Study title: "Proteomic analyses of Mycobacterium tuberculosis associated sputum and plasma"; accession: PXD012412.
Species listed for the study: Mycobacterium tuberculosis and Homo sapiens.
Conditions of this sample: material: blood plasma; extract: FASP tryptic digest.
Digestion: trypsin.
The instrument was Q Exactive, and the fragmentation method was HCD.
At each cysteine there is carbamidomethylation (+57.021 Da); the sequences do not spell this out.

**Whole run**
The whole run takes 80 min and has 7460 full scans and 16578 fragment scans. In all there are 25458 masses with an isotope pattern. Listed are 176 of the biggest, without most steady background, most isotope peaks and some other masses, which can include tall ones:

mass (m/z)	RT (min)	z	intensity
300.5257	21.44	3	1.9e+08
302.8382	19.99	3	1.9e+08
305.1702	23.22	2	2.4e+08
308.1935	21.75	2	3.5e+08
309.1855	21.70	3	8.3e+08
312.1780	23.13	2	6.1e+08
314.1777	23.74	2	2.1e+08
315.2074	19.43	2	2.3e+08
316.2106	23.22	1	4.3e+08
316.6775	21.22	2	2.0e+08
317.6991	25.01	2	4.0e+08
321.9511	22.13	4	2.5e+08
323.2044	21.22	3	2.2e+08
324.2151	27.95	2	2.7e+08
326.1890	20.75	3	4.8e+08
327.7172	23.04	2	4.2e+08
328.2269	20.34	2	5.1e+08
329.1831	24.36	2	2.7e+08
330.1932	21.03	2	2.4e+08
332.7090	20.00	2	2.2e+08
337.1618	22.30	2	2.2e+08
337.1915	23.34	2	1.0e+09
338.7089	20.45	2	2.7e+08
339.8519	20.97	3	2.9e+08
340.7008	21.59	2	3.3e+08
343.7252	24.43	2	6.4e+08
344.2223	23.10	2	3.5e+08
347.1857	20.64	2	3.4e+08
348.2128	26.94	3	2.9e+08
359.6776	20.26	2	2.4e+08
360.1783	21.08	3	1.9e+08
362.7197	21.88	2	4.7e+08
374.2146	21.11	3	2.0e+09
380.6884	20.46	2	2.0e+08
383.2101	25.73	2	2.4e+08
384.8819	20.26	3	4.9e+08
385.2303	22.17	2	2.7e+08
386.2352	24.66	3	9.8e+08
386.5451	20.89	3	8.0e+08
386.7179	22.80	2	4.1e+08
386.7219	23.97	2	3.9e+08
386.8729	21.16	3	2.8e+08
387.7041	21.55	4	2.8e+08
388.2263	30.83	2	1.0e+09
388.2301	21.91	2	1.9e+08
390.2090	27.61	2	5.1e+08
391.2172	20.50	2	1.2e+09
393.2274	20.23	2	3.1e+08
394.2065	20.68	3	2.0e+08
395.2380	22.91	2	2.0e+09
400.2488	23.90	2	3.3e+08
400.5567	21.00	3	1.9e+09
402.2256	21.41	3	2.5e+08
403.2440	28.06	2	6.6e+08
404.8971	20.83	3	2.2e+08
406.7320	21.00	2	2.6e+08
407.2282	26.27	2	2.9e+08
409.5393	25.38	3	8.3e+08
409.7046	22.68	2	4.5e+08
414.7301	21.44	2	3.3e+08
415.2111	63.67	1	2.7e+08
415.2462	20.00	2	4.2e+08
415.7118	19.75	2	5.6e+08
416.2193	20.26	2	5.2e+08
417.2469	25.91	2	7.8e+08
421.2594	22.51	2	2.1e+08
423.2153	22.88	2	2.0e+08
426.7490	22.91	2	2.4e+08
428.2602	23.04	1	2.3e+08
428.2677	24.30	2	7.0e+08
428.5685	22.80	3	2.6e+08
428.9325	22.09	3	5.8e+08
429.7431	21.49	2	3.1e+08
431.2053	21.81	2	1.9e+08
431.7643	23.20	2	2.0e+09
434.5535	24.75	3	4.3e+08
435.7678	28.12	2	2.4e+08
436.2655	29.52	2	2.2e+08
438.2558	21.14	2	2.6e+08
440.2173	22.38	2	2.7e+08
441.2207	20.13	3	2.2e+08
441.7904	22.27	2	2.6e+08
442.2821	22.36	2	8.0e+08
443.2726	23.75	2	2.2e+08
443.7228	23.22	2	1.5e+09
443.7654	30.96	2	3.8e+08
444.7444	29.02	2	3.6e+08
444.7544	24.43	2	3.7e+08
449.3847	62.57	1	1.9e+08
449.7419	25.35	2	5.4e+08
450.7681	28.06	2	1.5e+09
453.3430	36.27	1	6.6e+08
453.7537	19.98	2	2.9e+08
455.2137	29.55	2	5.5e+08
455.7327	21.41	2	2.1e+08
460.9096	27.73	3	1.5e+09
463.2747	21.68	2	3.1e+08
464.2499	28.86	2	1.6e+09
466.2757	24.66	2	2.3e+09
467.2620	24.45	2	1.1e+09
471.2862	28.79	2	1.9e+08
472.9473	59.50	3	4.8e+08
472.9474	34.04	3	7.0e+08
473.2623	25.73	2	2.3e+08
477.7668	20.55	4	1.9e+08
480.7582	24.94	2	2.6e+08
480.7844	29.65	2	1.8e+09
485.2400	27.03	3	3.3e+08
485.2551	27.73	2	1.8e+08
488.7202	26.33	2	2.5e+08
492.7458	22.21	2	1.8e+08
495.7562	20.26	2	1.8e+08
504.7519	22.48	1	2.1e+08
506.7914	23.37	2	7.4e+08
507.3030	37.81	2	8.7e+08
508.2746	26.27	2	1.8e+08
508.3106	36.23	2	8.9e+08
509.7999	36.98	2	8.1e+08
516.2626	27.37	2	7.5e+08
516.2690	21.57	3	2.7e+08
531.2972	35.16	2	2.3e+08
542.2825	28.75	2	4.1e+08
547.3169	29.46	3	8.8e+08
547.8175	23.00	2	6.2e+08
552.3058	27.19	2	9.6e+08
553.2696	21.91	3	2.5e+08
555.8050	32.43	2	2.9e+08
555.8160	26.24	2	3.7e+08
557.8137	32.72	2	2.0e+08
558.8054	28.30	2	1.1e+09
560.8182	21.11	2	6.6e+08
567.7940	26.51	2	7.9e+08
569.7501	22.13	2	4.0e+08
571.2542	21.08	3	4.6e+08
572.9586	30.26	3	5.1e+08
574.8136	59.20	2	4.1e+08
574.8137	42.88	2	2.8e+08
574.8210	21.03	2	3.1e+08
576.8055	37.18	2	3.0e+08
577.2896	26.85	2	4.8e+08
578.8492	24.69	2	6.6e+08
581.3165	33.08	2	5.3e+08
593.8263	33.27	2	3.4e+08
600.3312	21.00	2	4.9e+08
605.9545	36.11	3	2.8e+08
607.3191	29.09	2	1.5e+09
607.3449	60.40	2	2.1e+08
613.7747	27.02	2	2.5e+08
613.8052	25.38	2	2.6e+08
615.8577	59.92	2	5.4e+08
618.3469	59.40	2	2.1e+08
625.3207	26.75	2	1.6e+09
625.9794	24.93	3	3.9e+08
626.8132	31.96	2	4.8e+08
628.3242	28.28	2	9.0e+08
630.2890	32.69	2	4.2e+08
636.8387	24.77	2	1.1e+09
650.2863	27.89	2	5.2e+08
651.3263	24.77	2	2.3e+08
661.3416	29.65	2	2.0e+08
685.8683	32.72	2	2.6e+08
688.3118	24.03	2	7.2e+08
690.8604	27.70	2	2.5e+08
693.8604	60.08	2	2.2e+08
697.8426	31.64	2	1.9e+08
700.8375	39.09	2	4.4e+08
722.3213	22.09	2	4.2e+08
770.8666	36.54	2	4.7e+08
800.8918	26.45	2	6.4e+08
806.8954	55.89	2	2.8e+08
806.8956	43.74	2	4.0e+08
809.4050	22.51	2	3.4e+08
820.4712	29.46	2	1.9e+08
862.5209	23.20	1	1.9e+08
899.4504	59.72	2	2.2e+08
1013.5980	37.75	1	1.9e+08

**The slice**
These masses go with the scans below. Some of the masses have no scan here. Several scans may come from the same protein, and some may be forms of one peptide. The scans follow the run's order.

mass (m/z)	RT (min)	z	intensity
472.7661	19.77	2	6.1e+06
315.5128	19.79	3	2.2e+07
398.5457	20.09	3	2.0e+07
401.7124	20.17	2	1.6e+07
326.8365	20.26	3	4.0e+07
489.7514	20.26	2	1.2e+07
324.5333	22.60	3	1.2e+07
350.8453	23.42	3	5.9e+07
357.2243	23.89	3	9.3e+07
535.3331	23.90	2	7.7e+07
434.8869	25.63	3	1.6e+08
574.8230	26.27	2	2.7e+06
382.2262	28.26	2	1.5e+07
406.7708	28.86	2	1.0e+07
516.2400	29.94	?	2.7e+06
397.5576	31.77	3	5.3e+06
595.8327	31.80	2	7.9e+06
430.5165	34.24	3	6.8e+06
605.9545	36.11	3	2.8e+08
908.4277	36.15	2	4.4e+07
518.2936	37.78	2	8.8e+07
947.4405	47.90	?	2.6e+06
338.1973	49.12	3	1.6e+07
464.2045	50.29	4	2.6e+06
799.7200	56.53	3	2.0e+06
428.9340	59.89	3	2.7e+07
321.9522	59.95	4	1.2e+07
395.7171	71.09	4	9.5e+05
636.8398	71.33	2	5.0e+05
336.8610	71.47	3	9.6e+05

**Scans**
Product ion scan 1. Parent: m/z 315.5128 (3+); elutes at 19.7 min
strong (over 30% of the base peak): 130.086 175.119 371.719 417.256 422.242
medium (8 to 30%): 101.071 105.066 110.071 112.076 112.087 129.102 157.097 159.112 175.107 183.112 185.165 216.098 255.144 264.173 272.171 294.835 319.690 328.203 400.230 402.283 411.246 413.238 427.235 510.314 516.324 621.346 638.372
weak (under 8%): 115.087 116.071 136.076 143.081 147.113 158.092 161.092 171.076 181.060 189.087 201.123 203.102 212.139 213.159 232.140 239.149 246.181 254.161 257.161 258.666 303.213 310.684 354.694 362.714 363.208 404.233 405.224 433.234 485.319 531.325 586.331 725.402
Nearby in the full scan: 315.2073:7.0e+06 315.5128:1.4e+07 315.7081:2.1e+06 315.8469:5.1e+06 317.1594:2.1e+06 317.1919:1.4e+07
Assignments: {"y1": 175.119, "y2": 272.171, "y4 2+": 264.173, "y5 2+": 328.203, "y6 2+": 371.719, "y7 2+": 422.242, "b2": 203.102, "y1-NH3": 158.092, "y2-H2O": 254.161, "y2-NH3": 255.144, "y3-NH3": 411.246, "y4-NH3": 510.314, "y5-NH3": 638.372, "y5-NH3 2+": 319.690, "y6-NH3": 725.402, "y6-H2O 2+": 362.714, "y6-NH3 2+": 363.208, "y7-H2O 2+": 413.238, "a2": 175.107, "TS-CO internal": 161.092, "TS-H2O internal": 171.076, "TS internal": 189.087, "SQ internal": 216.098, "imm. Q": 101.071, "imm. R-NH3": 112.087}
Leading candidate: TTSQVRPR (prob. 99%)
Source protein: Platelet factor 4 variant (PF4V1, P10720) (or a close relative)

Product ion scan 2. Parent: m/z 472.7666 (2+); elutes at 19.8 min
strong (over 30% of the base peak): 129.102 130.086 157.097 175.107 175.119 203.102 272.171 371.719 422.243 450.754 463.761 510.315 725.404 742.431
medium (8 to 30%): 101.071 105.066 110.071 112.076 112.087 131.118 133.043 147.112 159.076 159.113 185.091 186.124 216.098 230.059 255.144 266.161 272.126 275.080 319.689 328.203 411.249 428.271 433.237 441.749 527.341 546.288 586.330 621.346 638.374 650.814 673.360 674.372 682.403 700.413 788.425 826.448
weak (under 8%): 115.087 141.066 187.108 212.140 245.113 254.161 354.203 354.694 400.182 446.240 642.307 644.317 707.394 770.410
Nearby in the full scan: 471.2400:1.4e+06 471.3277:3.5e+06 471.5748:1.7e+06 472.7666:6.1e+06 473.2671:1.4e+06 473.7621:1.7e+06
The same neutral mass as scan 1, in a different charge state and at about the same time. Shared peaks include scan 1's b2, y1, y2, y5 2+, y6 2+ and y7 2+.
Assignments: {"y1": 175.119, "y2": 272.171, "y3": 428.271, "y4": 527.341, "y5 2+": 328.203, "y6": 742.431, "y6 2+": 371.719, "y7 2+": 422.243, "b2": 203.102, "b6": 673.360, "b7": 770.410, "y2-H2O": 254.161, "y2-NH3": 255.144, "y3-NH3": 411.249, "y4-NH3": 510.315, "y5-NH3": 638.374, "y5-NH3 2+": 319.689, "y6-NH3": 725.404, "y7-NH3": 826.448, "b2-H2O": 185.091, "b3-H2O": 272.126, "b4-H2O": 400.182, "a2": 175.107, "p-H2O 2+": 463.761, "SQ internal": 216.098, "imm. Q": 101.071, "imm. R-NH3": 112.087}
Leading candidate: TTSQVRPR (prob. 99%)
Source protein: Platelet factor 4 variant (PF4V1, P10720) (or a close relative)

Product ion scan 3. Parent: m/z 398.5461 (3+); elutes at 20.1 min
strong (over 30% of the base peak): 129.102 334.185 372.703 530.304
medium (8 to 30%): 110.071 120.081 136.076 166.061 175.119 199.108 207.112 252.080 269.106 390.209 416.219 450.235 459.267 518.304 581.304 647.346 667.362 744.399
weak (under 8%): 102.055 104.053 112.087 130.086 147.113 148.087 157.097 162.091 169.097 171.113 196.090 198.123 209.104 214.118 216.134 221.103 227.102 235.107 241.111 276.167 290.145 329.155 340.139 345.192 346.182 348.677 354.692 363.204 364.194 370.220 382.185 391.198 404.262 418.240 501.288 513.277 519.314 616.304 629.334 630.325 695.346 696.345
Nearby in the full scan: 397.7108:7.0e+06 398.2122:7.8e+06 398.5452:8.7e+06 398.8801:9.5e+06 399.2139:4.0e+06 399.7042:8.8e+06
Assignments: {"y1": 147.113, "y3": 404.262, "y4": 518.304, "y5": 647.346, "y6": 744.399, "y6 2+": 372.703, "y7 2+": 416.219, "b2": 216.134, "b3": 363.204, "b4": 450.235, "y1-H2O": 129.102, "y1-NH3": 130.086, "y5-H2O": 629.334, "y5-NH3": 630.325, "y6-NH3 2+": 364.194, "b2-H2O": 198.123, "b2-NH3": 199.108, "b3-H2O": 345.192, "imm. E": 102.055, "imm. R-NH3": 112.087, "imm. F": 120.081}
Leading candidate: SKFSPENTRK (prob. 99%)
Source protein: Antithrombin-III (SERPINC1, P01008)

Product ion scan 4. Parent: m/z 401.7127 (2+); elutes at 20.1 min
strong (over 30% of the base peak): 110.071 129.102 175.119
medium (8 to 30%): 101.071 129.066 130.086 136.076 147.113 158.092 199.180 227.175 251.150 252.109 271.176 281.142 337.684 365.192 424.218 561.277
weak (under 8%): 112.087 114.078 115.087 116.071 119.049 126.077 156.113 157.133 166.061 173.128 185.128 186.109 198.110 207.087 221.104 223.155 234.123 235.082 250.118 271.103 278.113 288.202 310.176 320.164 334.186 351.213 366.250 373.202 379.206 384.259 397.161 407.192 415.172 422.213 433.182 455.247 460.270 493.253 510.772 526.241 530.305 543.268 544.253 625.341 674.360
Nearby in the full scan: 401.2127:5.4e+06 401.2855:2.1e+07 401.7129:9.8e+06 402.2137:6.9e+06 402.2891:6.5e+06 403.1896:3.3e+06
Assignments: {"y1": 147.113, "y2": 310.176, "y3": 424.218, "y4": 561.277, "y4 2+": 281.142, "y5": 674.360, "y5 2+": 337.684, "y6 2+": 373.202, "b2": 129.066, "b4": 379.206, "b5": 493.253, "y1-H2O": 129.102, "y1-NH3": 130.086, "y3-NH3": 407.192, "y4-H2O": 543.268, "y4-NH3": 544.253, "a2": 101.071, "a4": 351.213, "LHN internal": 365.192, "HNY internal": 415.172, "imm. H": 110.071, "imm. Y": 136.076}
Leading candidate: GALHNYK (prob. 99%)
Source protein: Complement C5 (C5, P01031)

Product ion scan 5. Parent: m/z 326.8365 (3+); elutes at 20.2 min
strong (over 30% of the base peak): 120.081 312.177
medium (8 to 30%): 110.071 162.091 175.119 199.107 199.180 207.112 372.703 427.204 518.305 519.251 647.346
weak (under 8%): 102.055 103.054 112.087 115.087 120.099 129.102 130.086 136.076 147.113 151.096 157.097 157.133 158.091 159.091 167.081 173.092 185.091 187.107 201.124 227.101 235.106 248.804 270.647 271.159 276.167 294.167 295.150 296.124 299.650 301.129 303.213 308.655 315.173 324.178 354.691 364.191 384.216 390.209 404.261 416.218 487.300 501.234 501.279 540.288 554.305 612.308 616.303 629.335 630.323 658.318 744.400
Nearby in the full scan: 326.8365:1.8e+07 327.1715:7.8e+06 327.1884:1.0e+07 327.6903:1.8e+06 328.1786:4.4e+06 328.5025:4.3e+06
Compared with scan 3, this peptide measures about 215.13 Da lighter. The peaks in common include that scan's y1, y3, y4, y5, y6, y6 2+ and y7 2+. Moved by the same mass: scan 3's b4 to 235.106 (b2 here).
Assignments: {"y1": 147.113, "y2": 303.213, "y3": 404.261, "y4": 518.305, "y5": 647.346, "y5 2+": 324.178, "y6": 744.400, "y6 2+": 372.703, "y6 3+": 248.804, "y7 2+": 416.218, "b2": 235.106, "y1-H2O": 129.102, "y1-NH3": 130.086, "y4-NH3": 501.279, "y5-H2O": 629.335, "y5-NH3": 630.323, "y5-H2O 2+": 315.173, "y6-NH3 2+": 364.191, "a2": 207.112, "SP-CO internal": 157.097, "SP-H2O internal": 167.081, "SP internal": 185.091, "PE-CO internal": 199.107, "PE internal": 227.101, "imm. E": 102.055, "imm. R-NH3": 112.087, "imm. F": 120.081}
Leading candidate: FSPENTRK (prob. 99%)
Source protein: Antithrombin-III (SERPINC1, P01008)

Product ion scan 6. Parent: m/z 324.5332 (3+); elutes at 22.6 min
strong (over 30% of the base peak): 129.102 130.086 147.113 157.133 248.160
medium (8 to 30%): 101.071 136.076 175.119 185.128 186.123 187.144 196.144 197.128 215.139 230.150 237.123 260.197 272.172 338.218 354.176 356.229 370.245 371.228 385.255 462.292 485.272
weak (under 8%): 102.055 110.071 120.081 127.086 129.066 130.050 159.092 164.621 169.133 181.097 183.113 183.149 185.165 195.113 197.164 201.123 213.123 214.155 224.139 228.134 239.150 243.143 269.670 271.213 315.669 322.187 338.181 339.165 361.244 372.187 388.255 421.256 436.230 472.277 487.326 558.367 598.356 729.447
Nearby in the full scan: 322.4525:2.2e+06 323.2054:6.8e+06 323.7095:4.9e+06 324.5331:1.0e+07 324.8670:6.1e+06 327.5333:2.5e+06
Assignments: {"y1": 147.113, "y2": 260.197, "y3": 388.255, "y4": 487.326, "y6": 729.447, "b3": 243.143, "b4": 356.229, "b5": 485.272, "y1-H2O": 129.102, "y1-NH3": 130.086, "y3-H2O": 370.245, "y3-NH3": 371.228, "y5-H2O": 598.356, "b4-H2O": 338.218, "imm. Q": 101.071, "imm. E": 102.055}
Leading candidate: GGKIEVQLK (prob. 99%)
Source protein: Vitamin K-dependent protein S (PROS1, P07225)

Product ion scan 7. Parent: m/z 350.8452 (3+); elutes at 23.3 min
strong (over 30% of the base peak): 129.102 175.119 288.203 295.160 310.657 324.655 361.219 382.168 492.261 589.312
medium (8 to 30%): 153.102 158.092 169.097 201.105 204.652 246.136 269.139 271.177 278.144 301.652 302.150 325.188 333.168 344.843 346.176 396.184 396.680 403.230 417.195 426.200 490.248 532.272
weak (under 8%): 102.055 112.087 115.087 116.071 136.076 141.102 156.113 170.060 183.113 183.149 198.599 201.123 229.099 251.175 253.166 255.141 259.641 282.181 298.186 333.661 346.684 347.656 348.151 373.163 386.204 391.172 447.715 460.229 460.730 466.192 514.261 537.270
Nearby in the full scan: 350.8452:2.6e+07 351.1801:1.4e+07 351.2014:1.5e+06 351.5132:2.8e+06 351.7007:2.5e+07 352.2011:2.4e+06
Assignments: {"y1": 175.119, "y2": 288.203, "y3": 403.230, "y7 2+": 426.200, "y8 2+": 490.248, "b6 2+": 324.655, "b7 2+": 382.168, "y1-NH3": 158.092, "y2-NH3": 271.177, "y3-NH3": 386.204, "y7-H2O 2+": 417.195, "b2-NH3": 183.113, "b7-H2O 2+": 373.163, "p-H2O 3+": 344.843, "PAL internal": 282.181, "imm. R-NH3": 112.087}
Leading candidate: AKPALEDLR plus a calcium ion in place of two protons (+37.947 Da), site not determined (prob. 90%)
Source protein: Apolipoprotein A-I (APOA1, P02647)

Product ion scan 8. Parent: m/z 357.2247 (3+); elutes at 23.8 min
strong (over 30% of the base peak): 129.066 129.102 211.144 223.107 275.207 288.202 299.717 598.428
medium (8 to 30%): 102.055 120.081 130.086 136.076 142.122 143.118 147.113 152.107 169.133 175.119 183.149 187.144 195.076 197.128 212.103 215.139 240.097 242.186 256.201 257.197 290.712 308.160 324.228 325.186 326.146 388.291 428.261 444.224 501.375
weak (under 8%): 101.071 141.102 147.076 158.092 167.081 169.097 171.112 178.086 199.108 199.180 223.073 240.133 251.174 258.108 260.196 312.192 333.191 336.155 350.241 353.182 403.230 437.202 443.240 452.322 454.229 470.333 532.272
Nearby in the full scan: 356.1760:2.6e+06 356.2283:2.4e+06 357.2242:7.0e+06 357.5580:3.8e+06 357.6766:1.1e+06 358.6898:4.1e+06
Assignments: {"y1": 147.113, "y2": 275.207, "y3": 388.291, "y4": 501.375, "y5": 598.428, "y5 2+": 299.717, "y6 2+": 350.241, "b2": 258.108, "y1-H2O": 129.102, "y1-NH3": 130.086, "y2-H2O": 257.197, "b2-H2O": 240.097, "b3-H2O": 353.182, "b4-H2O": 454.229, "a1": 102.055, "LTP internal": 312.192, "PLI internal": 324.228, "PLIK internal": 452.322, "imm. Q": 101.071}
Leading candidate: EQLTPLIKK (prob. 99%)
Source protein: Apolipoprotein A-II (APOA2, P02652)

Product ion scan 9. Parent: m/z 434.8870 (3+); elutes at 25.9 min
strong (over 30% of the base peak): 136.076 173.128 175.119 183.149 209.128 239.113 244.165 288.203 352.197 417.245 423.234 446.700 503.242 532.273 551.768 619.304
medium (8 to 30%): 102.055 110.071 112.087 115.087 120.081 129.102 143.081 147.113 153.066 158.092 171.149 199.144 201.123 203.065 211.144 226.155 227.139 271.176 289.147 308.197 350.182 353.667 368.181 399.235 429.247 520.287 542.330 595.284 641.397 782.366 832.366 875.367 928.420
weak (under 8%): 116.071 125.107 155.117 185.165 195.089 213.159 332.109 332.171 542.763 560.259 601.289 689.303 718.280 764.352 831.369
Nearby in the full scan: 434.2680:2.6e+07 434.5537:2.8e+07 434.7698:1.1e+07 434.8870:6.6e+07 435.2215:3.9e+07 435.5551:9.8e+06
Assignments: {"y1": 175.119, "y4 2+": 289.147, "y5 2+": 353.667, "y7 2+": 446.700, "y8 2+": 503.242, "y9 2+": 551.768, "y9 3+": 368.181, "y10 2+": 595.284, "b2": 201.123, "y1-NH3": 158.092, "y4-NH3": 560.259, "y5-NH3": 689.303, "y7-NH3": 875.367, "y9-H2O 2+": 542.763, "a2": 173.128, "imm. E": 102.055, "imm. R-NH3": 112.087}
Leading candidate: LSPLGEEMRDR (prob. 99%)
Source protein: Apolipoprotein A-I (APOA1, P02647)

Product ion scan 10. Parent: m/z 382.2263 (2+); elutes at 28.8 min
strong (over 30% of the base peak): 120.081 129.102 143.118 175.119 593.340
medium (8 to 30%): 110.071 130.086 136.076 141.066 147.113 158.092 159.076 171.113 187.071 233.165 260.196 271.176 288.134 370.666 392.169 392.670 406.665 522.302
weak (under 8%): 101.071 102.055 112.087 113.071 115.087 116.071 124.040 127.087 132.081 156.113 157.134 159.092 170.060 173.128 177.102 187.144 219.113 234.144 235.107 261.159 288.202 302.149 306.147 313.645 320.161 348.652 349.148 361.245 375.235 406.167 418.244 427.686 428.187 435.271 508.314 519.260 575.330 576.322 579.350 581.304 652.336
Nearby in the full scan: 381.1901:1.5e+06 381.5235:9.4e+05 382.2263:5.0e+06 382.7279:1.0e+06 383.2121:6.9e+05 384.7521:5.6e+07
Assignments: {"y1": 175.119, "y2": 288.202, "y3": 435.271, "y4": 522.302, "y5": 593.340, "b2": 171.113, "y1-NH3": 158.092, "y2-NH3": 271.176, "y3-NH3": 418.244, "y5-H2O": 575.330, "a2": 143.118, "AS-H2O internal": 141.066, "AS internal": 159.076, "FL-CO internal": 233.165, "SF internal": 235.107, "FL internal": 261.159, "ASF-H2O internal": 288.134, "ASF internal": 306.147, "imm. R-NH3": 112.087, "imm. F": 120.081}
Leading candidate: AVASFLR (prob. 90%)
Source protein: Carboxypeptidase B2 (CPB2, Q96IY4)

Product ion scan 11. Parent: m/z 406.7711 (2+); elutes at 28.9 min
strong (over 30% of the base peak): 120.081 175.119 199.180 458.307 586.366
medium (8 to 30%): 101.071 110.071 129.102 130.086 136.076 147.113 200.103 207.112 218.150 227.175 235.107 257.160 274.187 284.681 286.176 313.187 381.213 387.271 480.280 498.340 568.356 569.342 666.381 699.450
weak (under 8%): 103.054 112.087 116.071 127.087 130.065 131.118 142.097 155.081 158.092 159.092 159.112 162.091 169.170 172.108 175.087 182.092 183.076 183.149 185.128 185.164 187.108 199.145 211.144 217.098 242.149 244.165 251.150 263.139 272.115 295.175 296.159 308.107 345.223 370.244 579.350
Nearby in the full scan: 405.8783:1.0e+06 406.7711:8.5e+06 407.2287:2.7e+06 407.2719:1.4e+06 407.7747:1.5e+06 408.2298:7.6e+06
Assignments: {"y1": 175.119, "y3": 345.223, "y4": 458.307, "y5": 586.366, "y6": 699.450, "b2": 227.175, "y1-NH3": 158.092, "y5-NH3": 569.342, "a2": 199.180, "imm. Q": 101.071, "imm. R-NH3": 112.087}
Leading candidate: LLQLLGR (prob. 85%)

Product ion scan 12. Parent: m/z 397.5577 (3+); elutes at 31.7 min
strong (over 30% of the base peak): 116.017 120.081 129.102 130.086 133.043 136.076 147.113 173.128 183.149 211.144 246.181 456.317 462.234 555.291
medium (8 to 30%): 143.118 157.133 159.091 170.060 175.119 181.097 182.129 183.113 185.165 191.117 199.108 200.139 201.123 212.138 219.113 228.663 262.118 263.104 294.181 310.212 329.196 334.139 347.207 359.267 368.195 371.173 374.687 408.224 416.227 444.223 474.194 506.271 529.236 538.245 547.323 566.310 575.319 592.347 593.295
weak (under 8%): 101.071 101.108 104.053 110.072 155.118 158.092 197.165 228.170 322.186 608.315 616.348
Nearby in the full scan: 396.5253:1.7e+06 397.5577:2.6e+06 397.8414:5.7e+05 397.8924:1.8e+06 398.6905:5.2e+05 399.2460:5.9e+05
Assignments: {"y1": 147.113, "y2": 246.181, "y3": 359.267, "y4": 456.317, "y4 2+": 228.663, "y5": 616.348, "b2": 200.139, "b3": 347.207, "b4": 462.234, "b5": 575.319, "y1-H2O": 129.102, "y1-NH3": 130.086, "y2-H2O": 228.170, "b2-H2O": 182.129, "b2-NH3": 183.113, "b3-H2O": 329.196, "b4-H2O": 444.223, "a1": 101.108, "a5": 547.323, "PLV internal": 310.212, "AFD internal": 334.139, "ICP internal": 371.173, "imm. F": 120.081, "imm. C(cam)": 133.043}
Leading candidate: KAFDICPLVK (prob. 99%)
Source protein: Complement C5 (C5, P01031)

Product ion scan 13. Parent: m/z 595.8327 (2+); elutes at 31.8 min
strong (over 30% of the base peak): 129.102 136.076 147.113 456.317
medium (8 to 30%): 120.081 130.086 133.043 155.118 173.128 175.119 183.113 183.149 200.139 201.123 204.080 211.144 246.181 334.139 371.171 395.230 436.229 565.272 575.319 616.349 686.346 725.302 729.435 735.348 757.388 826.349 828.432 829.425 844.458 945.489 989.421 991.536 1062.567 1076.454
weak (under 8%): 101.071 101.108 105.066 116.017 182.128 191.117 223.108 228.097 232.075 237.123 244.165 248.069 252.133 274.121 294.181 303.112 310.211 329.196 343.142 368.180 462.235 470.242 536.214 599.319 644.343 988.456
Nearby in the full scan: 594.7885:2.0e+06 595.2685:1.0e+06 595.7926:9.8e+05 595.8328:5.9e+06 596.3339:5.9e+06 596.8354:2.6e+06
Same neutral mass as scan 12, in a different charge state and at about the same time. Recurring here: scan 12's b2, b4, b5, y1, y2, y4 and y5.
Assignments: {"y1": 147.113, "y2": 246.181, "y4": 456.317, "y5": 616.349, "y6": 729.435, "y7": 844.458, "y8": 991.536, "y9": 1062.567, "b2": 200.139, "b4": 462.235, "b5": 575.319, "b6": 735.348, "b6 2+": 368.180, "b8": 945.489, "y1-H2O": 129.102, "y1-NH3": 130.086, "y5-NH3": 599.319, "b2-H2O": 182.128, "b2-NH3": 183.113, "b3-H2O": 329.196, "a1": 101.108, "PLV internal": 310.211, "AFD internal": 334.139, "CPLV internal": 470.242, "FDIC internal": 536.214, "imm. F": 120.081, "imm. C(cam)": 133.043}
Leading candidate: KAFDICPLVK (prob. 99%)
Source protein: Complement C5 (C5, P01031)

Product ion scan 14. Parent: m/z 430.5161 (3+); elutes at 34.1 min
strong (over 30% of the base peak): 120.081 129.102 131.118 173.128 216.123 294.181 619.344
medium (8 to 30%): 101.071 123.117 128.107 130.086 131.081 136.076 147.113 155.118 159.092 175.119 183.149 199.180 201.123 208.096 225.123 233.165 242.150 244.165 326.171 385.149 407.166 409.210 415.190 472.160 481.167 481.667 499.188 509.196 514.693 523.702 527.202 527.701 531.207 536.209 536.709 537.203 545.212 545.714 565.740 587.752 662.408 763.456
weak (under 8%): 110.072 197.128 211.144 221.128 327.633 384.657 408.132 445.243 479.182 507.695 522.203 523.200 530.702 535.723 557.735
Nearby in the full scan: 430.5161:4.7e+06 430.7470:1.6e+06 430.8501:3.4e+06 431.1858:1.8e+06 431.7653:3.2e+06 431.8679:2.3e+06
Assignments: {"y1": 147.113, "y2": 294.181, "y9 2+": 545.212, "b2": 201.123, "y1-H2O": 129.102, "y1-NH3": 130.086, "y8-H2O 2+": 507.695, "y9-H2O 2+": 536.209, "y9-NH3 2+": 536.709, "a2": 173.128, "imm. F": 120.081, "imm. Y": 136.076}
Leading candidate: TVGSDTFYSFK + a calcium ion in place of two protons (+37.947 Da) (site open) (prob. 35%)
Source protein: Kininogen-1 (KNG1, P01042), if the peptide is right

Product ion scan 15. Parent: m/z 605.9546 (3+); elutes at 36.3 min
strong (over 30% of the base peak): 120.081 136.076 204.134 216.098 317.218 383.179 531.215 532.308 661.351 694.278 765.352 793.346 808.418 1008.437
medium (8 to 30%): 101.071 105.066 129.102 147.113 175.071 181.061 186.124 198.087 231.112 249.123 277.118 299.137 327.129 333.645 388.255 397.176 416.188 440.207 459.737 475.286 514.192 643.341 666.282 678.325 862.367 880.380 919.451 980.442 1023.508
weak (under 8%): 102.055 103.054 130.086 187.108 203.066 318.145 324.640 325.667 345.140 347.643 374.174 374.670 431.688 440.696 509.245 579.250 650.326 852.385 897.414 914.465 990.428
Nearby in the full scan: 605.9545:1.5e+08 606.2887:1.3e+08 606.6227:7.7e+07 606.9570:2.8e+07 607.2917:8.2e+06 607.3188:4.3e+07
Assignments: {"y1": 147.113, "y2": 204.134, "y3": 317.218, "y4": 388.255, "y5": 475.286, "y6": 532.308, "y7": 661.351, "y8": 808.418, "y10": 1023.508, "b2": 203.066, "b4": 416.188, "b5": 531.215, "b6": 694.278, "b6 2+": 347.643, "b7": 793.346, "b7 2+": 397.176, "b8": 880.380, "b8 2+": 440.696, "b9": 1008.437, "y1-H2O": 129.102, "y1-NH3": 130.086, "y2-H2O": 186.124, "y2-NH3": 187.108, "y7-H2O": 643.341, "y9-NH3": 919.451, "y9-H2O 2+": 459.737, "b5-NH3": 514.192, "b8-H2O": 862.367, "b8-H2O 2+": 431.688, "b9-H2O": 990.428, "a2": 175.071, "a6": 666.282, "a7": 765.352, "a8": 852.385, "a9": 980.442, "SQ-H2O internal": 198.087, "SQ internal": 216.098, "FE-CO internal": 249.123, "FE internal": 277.118, "EGSA internal": 345.140, "imm. Q": 101.071, "imm. E": 102.055, "imm. F": 120.081, "imm. Y": 136.076}
Leading candidate: DSGRDYVSQFEGSALGK (prob. 99%)
Source protein: Apolipoprotein A-I (APOA1, P02647)

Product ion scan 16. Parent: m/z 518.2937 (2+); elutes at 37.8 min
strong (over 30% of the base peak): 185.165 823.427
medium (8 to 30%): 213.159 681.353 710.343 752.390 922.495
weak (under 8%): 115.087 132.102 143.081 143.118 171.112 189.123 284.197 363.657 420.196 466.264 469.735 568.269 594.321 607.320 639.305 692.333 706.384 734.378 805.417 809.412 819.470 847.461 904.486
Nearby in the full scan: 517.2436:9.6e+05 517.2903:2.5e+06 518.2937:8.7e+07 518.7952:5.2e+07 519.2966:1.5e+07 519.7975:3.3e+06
Assignments: {"b4-H2O": 466.264}
Leading candidate: QLLERGYR selected as M+1 (prob. 60%)
Source protein: Bifunctional 3'-phosphoadenosine 5'-phosphosulfate synthase 1 (PAPSS1, O43252), if the peptide is right

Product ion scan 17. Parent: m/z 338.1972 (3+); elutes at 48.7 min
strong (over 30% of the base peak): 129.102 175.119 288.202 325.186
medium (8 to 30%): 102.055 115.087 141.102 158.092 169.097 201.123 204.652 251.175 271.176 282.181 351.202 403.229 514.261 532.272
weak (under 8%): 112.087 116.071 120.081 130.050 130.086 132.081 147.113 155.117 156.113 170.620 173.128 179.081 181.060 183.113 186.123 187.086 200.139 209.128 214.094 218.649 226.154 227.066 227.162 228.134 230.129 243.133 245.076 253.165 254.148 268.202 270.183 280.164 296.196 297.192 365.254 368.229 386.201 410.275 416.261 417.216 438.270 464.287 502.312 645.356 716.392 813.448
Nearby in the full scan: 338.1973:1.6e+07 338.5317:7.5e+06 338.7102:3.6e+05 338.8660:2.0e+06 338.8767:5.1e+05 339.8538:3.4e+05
Relative to scan 7, this peptide measures about 37.94 Da lighter. Recurring here: that scan's y1, y2 and y3.
Assignments: {"y1": 175.119, "y2": 288.202, "y3": 403.229, "y4": 532.272, "y5": 645.356, "y6": 716.392, "y7": 813.448, "b2": 200.139, "b3": 297.192, "b4": 368.229, "y1-NH3": 158.092, "y2-NH3": 271.176, "y3-NH3": 386.201, "y4-H2O": 514.261, "b2-NH3": 183.113, "b3-NH3": 280.164, "b4-NH3": 351.202, "b5-NH3": 464.287, "PA-CO internal": 141.102, "PA internal": 169.097, "KP internal": 226.154, "ED-H2O internal": 227.066, "LE internal": 243.133, "ED internal": 245.076, "PAL internal": 282.181, "KPAL internal": 410.275, "imm. E": 102.055, "imm. R-NH3": 112.087}
Leading candidate: AKPALEDLR (prob. 95%)
Source protein: Apolipoprotein A-I (APOA1, P02647)

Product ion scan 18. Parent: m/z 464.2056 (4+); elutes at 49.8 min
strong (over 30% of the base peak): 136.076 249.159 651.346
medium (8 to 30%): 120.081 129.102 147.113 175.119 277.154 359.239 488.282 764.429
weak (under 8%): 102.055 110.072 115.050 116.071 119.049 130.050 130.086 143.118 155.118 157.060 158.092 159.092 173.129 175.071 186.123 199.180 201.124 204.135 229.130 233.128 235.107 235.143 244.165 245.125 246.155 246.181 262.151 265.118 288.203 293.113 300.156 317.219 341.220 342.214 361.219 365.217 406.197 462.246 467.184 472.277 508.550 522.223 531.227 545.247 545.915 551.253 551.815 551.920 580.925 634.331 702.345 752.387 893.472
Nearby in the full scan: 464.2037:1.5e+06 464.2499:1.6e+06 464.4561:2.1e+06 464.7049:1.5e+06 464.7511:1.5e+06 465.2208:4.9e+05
Assignments: {"y1": 147.113, "y2": 204.135, "y3": 317.219, "y10 2+": 531.227, "y15 3+": 551.253, "y1-H2O": 129.102, "y1-NH3": 130.086, "y2-H2O": 186.123, "y10-H2O 2+": 522.223, "a2": 175.071, "imm. F": 120.081, "imm. Y": 136.076}
Leading candidate: DSGRDYVSQFEGSALGK + a potassium ion in place of a proton (+37.956 Da) (site open) (prob. 40%)
Source protein: Apolipoprotein A-I (APOA1, P02647), if the peptide is right

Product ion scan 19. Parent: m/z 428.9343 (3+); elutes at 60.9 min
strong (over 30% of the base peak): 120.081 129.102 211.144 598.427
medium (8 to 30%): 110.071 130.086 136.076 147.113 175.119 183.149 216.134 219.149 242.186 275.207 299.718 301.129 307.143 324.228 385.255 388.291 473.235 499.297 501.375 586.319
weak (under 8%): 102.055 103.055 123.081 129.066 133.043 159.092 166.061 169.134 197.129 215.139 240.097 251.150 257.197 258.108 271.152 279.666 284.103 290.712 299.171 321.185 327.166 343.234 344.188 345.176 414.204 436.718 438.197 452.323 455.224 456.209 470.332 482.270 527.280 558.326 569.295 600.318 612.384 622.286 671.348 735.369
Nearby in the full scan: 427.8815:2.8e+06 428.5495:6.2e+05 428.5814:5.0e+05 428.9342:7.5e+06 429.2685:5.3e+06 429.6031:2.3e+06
Relative to scan 8, this peptide measures about 215.13 Da heavier. Recurring here: that scan's y1, y2, y3, y4, y5 and y5 2+. Moved by the same mass: scan 8's b2 to 473.235 (b4 here).
Assignments: {"y1": 147.113, "y2": 275.207, "y3": 388.291, "y4": 501.375, "y5": 598.427, "y5 2+": 299.718, "b2": 216.134, "b3": 345.176, "b4": 473.235, "b5": 586.319, "b6 2+": 344.188, "y1-H2O": 129.102, "y1-NH3": 130.086, "y2-H2O": 257.197, "b3-H2O": 327.166, "b4-H2O": 455.224, "b4-NH3": 456.209, "b5-NH3": 569.295, "a5": 558.326, "PLI internal": 324.228, "PLIK internal": 452.323, "imm. E": 102.055}
Leading candidate: SKEQLTPLIKK (prob. 99%)
Source protein: Apolipoprotein A-II (APOA2, P02652)

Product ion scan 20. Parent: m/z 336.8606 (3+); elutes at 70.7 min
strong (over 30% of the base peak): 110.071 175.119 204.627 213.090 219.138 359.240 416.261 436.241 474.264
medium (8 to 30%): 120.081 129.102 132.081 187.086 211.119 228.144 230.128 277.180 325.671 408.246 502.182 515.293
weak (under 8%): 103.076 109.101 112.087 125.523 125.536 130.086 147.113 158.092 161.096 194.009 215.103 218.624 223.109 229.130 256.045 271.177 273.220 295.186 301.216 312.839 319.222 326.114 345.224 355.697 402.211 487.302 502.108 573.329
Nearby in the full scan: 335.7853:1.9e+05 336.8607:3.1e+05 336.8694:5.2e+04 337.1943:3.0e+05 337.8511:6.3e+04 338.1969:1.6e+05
Assignments: {"y1": 175.119, "y3": 359.240, "y4": 474.264, "y5": 573.329, "y6 2+": 355.697, "b2": 228.144, "b4": 436.241, "b4 2+": 218.624, "b6 2+": 325.671, "y1-NH3": 158.092, "y2-NH3": 271.177, "b2-NH3": 211.119, "a4": 408.246, "VD internal": 215.103, "imm. H": 110.071, "imm. R-NH3": 112.087}
Leading candidate: ARAHVDALR (prob. 99%)
Source protein: Apolipoprotein A-I (APOA1, P02647)

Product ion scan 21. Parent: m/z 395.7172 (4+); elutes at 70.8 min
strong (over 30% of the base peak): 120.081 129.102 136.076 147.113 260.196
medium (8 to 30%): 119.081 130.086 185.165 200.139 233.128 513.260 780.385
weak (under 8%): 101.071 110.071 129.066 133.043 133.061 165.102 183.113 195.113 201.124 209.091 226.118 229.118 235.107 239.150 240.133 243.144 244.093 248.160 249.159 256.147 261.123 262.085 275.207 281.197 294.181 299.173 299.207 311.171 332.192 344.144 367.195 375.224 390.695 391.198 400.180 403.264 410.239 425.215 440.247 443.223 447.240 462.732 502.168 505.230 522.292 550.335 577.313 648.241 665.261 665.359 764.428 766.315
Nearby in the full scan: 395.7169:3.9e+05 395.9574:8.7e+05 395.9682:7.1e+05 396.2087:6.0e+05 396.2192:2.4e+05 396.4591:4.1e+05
Assignments: {"y1": 147.113, "y2": 275.207, "y3": 403.264, "y4": 550.335, "y5": 665.359, "y6": 780.385, "y6 2+": 390.695, "y7 2+": 447.240, "b2": 200.139, "b3": 299.207, "y1-H2O": 129.102, "y1-NH3": 130.086, "b2-NH3": 183.113, "b3-H2O": 281.197, "b4-NH3": 410.239, "LDD internal": 344.144, "imm. Q": 101.071, "imm. F": 120.081, "imm. Y": 136.076}
Leading candidate: AKVQPYLDDFQKK (prob. 99%)
Source protein: Apolipoprotein A-I (APOA1, P02647)

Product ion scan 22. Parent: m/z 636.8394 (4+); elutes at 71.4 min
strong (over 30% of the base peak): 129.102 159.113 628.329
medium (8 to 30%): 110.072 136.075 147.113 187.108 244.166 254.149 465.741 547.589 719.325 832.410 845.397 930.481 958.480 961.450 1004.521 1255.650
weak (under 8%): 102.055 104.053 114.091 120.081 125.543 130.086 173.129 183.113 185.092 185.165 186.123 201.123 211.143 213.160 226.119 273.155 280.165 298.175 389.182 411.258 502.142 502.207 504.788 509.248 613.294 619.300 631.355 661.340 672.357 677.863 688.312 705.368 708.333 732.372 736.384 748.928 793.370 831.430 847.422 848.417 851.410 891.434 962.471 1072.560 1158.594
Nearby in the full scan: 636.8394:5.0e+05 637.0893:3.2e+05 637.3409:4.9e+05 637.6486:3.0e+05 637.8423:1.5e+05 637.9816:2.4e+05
Assignments: no ion series assigned
Leading candidate: unknown

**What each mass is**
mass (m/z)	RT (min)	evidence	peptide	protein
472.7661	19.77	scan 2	TTSQVRPR	PF4V1 (or a close relative)
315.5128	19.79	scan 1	TTSQVRPR	PF4V1 (or a close relative)
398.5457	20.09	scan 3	SKFSPENTRK	SERPINC1
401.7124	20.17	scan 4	GALHNYK	C5
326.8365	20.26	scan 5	FSPENTRK	SERPINC1
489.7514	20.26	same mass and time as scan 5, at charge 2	FSPENTRK	SERPINC1
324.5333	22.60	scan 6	GGKIEVQLK	PROS1
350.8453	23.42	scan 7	AKPALEDLR plus a calcium ion in place of two protons (+37.947 Da), site not determined	APOA1
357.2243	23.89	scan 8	EQLTPLIKK	APOA2
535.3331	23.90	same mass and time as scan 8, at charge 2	EQLTPLIKK	APOA2
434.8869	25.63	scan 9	LSPLGEEMRDR	APOA1
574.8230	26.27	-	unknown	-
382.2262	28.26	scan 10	AVASFLR	CPB2
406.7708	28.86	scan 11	LLQLLGR	-
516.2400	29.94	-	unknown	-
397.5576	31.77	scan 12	KAFDICPLVK	C5
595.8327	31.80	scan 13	KAFDICPLVK	C5
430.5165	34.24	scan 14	TVGSDTFYSFK plus a calcium ion in place of two protons (+37.947 Da), site not determined (only a guess)	KNG1, if the peptide is right
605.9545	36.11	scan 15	DSGRDYVSQFEGSALGK	APOA1
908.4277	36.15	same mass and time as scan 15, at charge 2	DSGRDYVSQFEGSALGK	APOA1
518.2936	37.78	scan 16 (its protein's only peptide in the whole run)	QLLERGYR selected as M+1 (uncertain)	PAPSS1, if the peptide is right (rests on one peptide)
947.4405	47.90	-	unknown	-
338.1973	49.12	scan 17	AKPALEDLR	APOA1
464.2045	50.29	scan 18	DSGRDYVSQFEGSALGK with a potassium ion in place of a proton (+37.956 Da); the site is not settled (only a guess)	APOA1, if the peptide is right
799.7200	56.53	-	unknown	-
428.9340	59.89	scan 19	SKEQLTPLIKK	APOA2
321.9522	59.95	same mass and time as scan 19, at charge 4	SKEQLTPLIKK	APOA2
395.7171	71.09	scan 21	AKVQPYLDDFQKK	APOA1
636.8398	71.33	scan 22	unknown	-
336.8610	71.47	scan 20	ARAHVDALR	APOA1

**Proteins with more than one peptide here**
- Scans 3 and 5: 2 peptides of Antithrombin-III (SERPINC1, P01008). These scans cover residues 259-268 of its 464 residues.
- Scans 4, 12 and 13: 2 peptides of Complement C5 (C5, P01031). These scans cover residues 1154-1163 and 1321-1327 of its 1676 residues.
- Scans 7, 9, 15, 17, 20 and 21: 5 peptides of Apolipoprotein A-I (APOA1, P02647). These scans cover residues 48-64, 119-131, 165-184 and 231-239 of its 267 residues. Scan 18 may belong here too.
- Scans 8 and 19: 2 peptides of Apolipoprotein A-II (APOA2, P02652). These scans cover residues 68-78 of its 100 residues.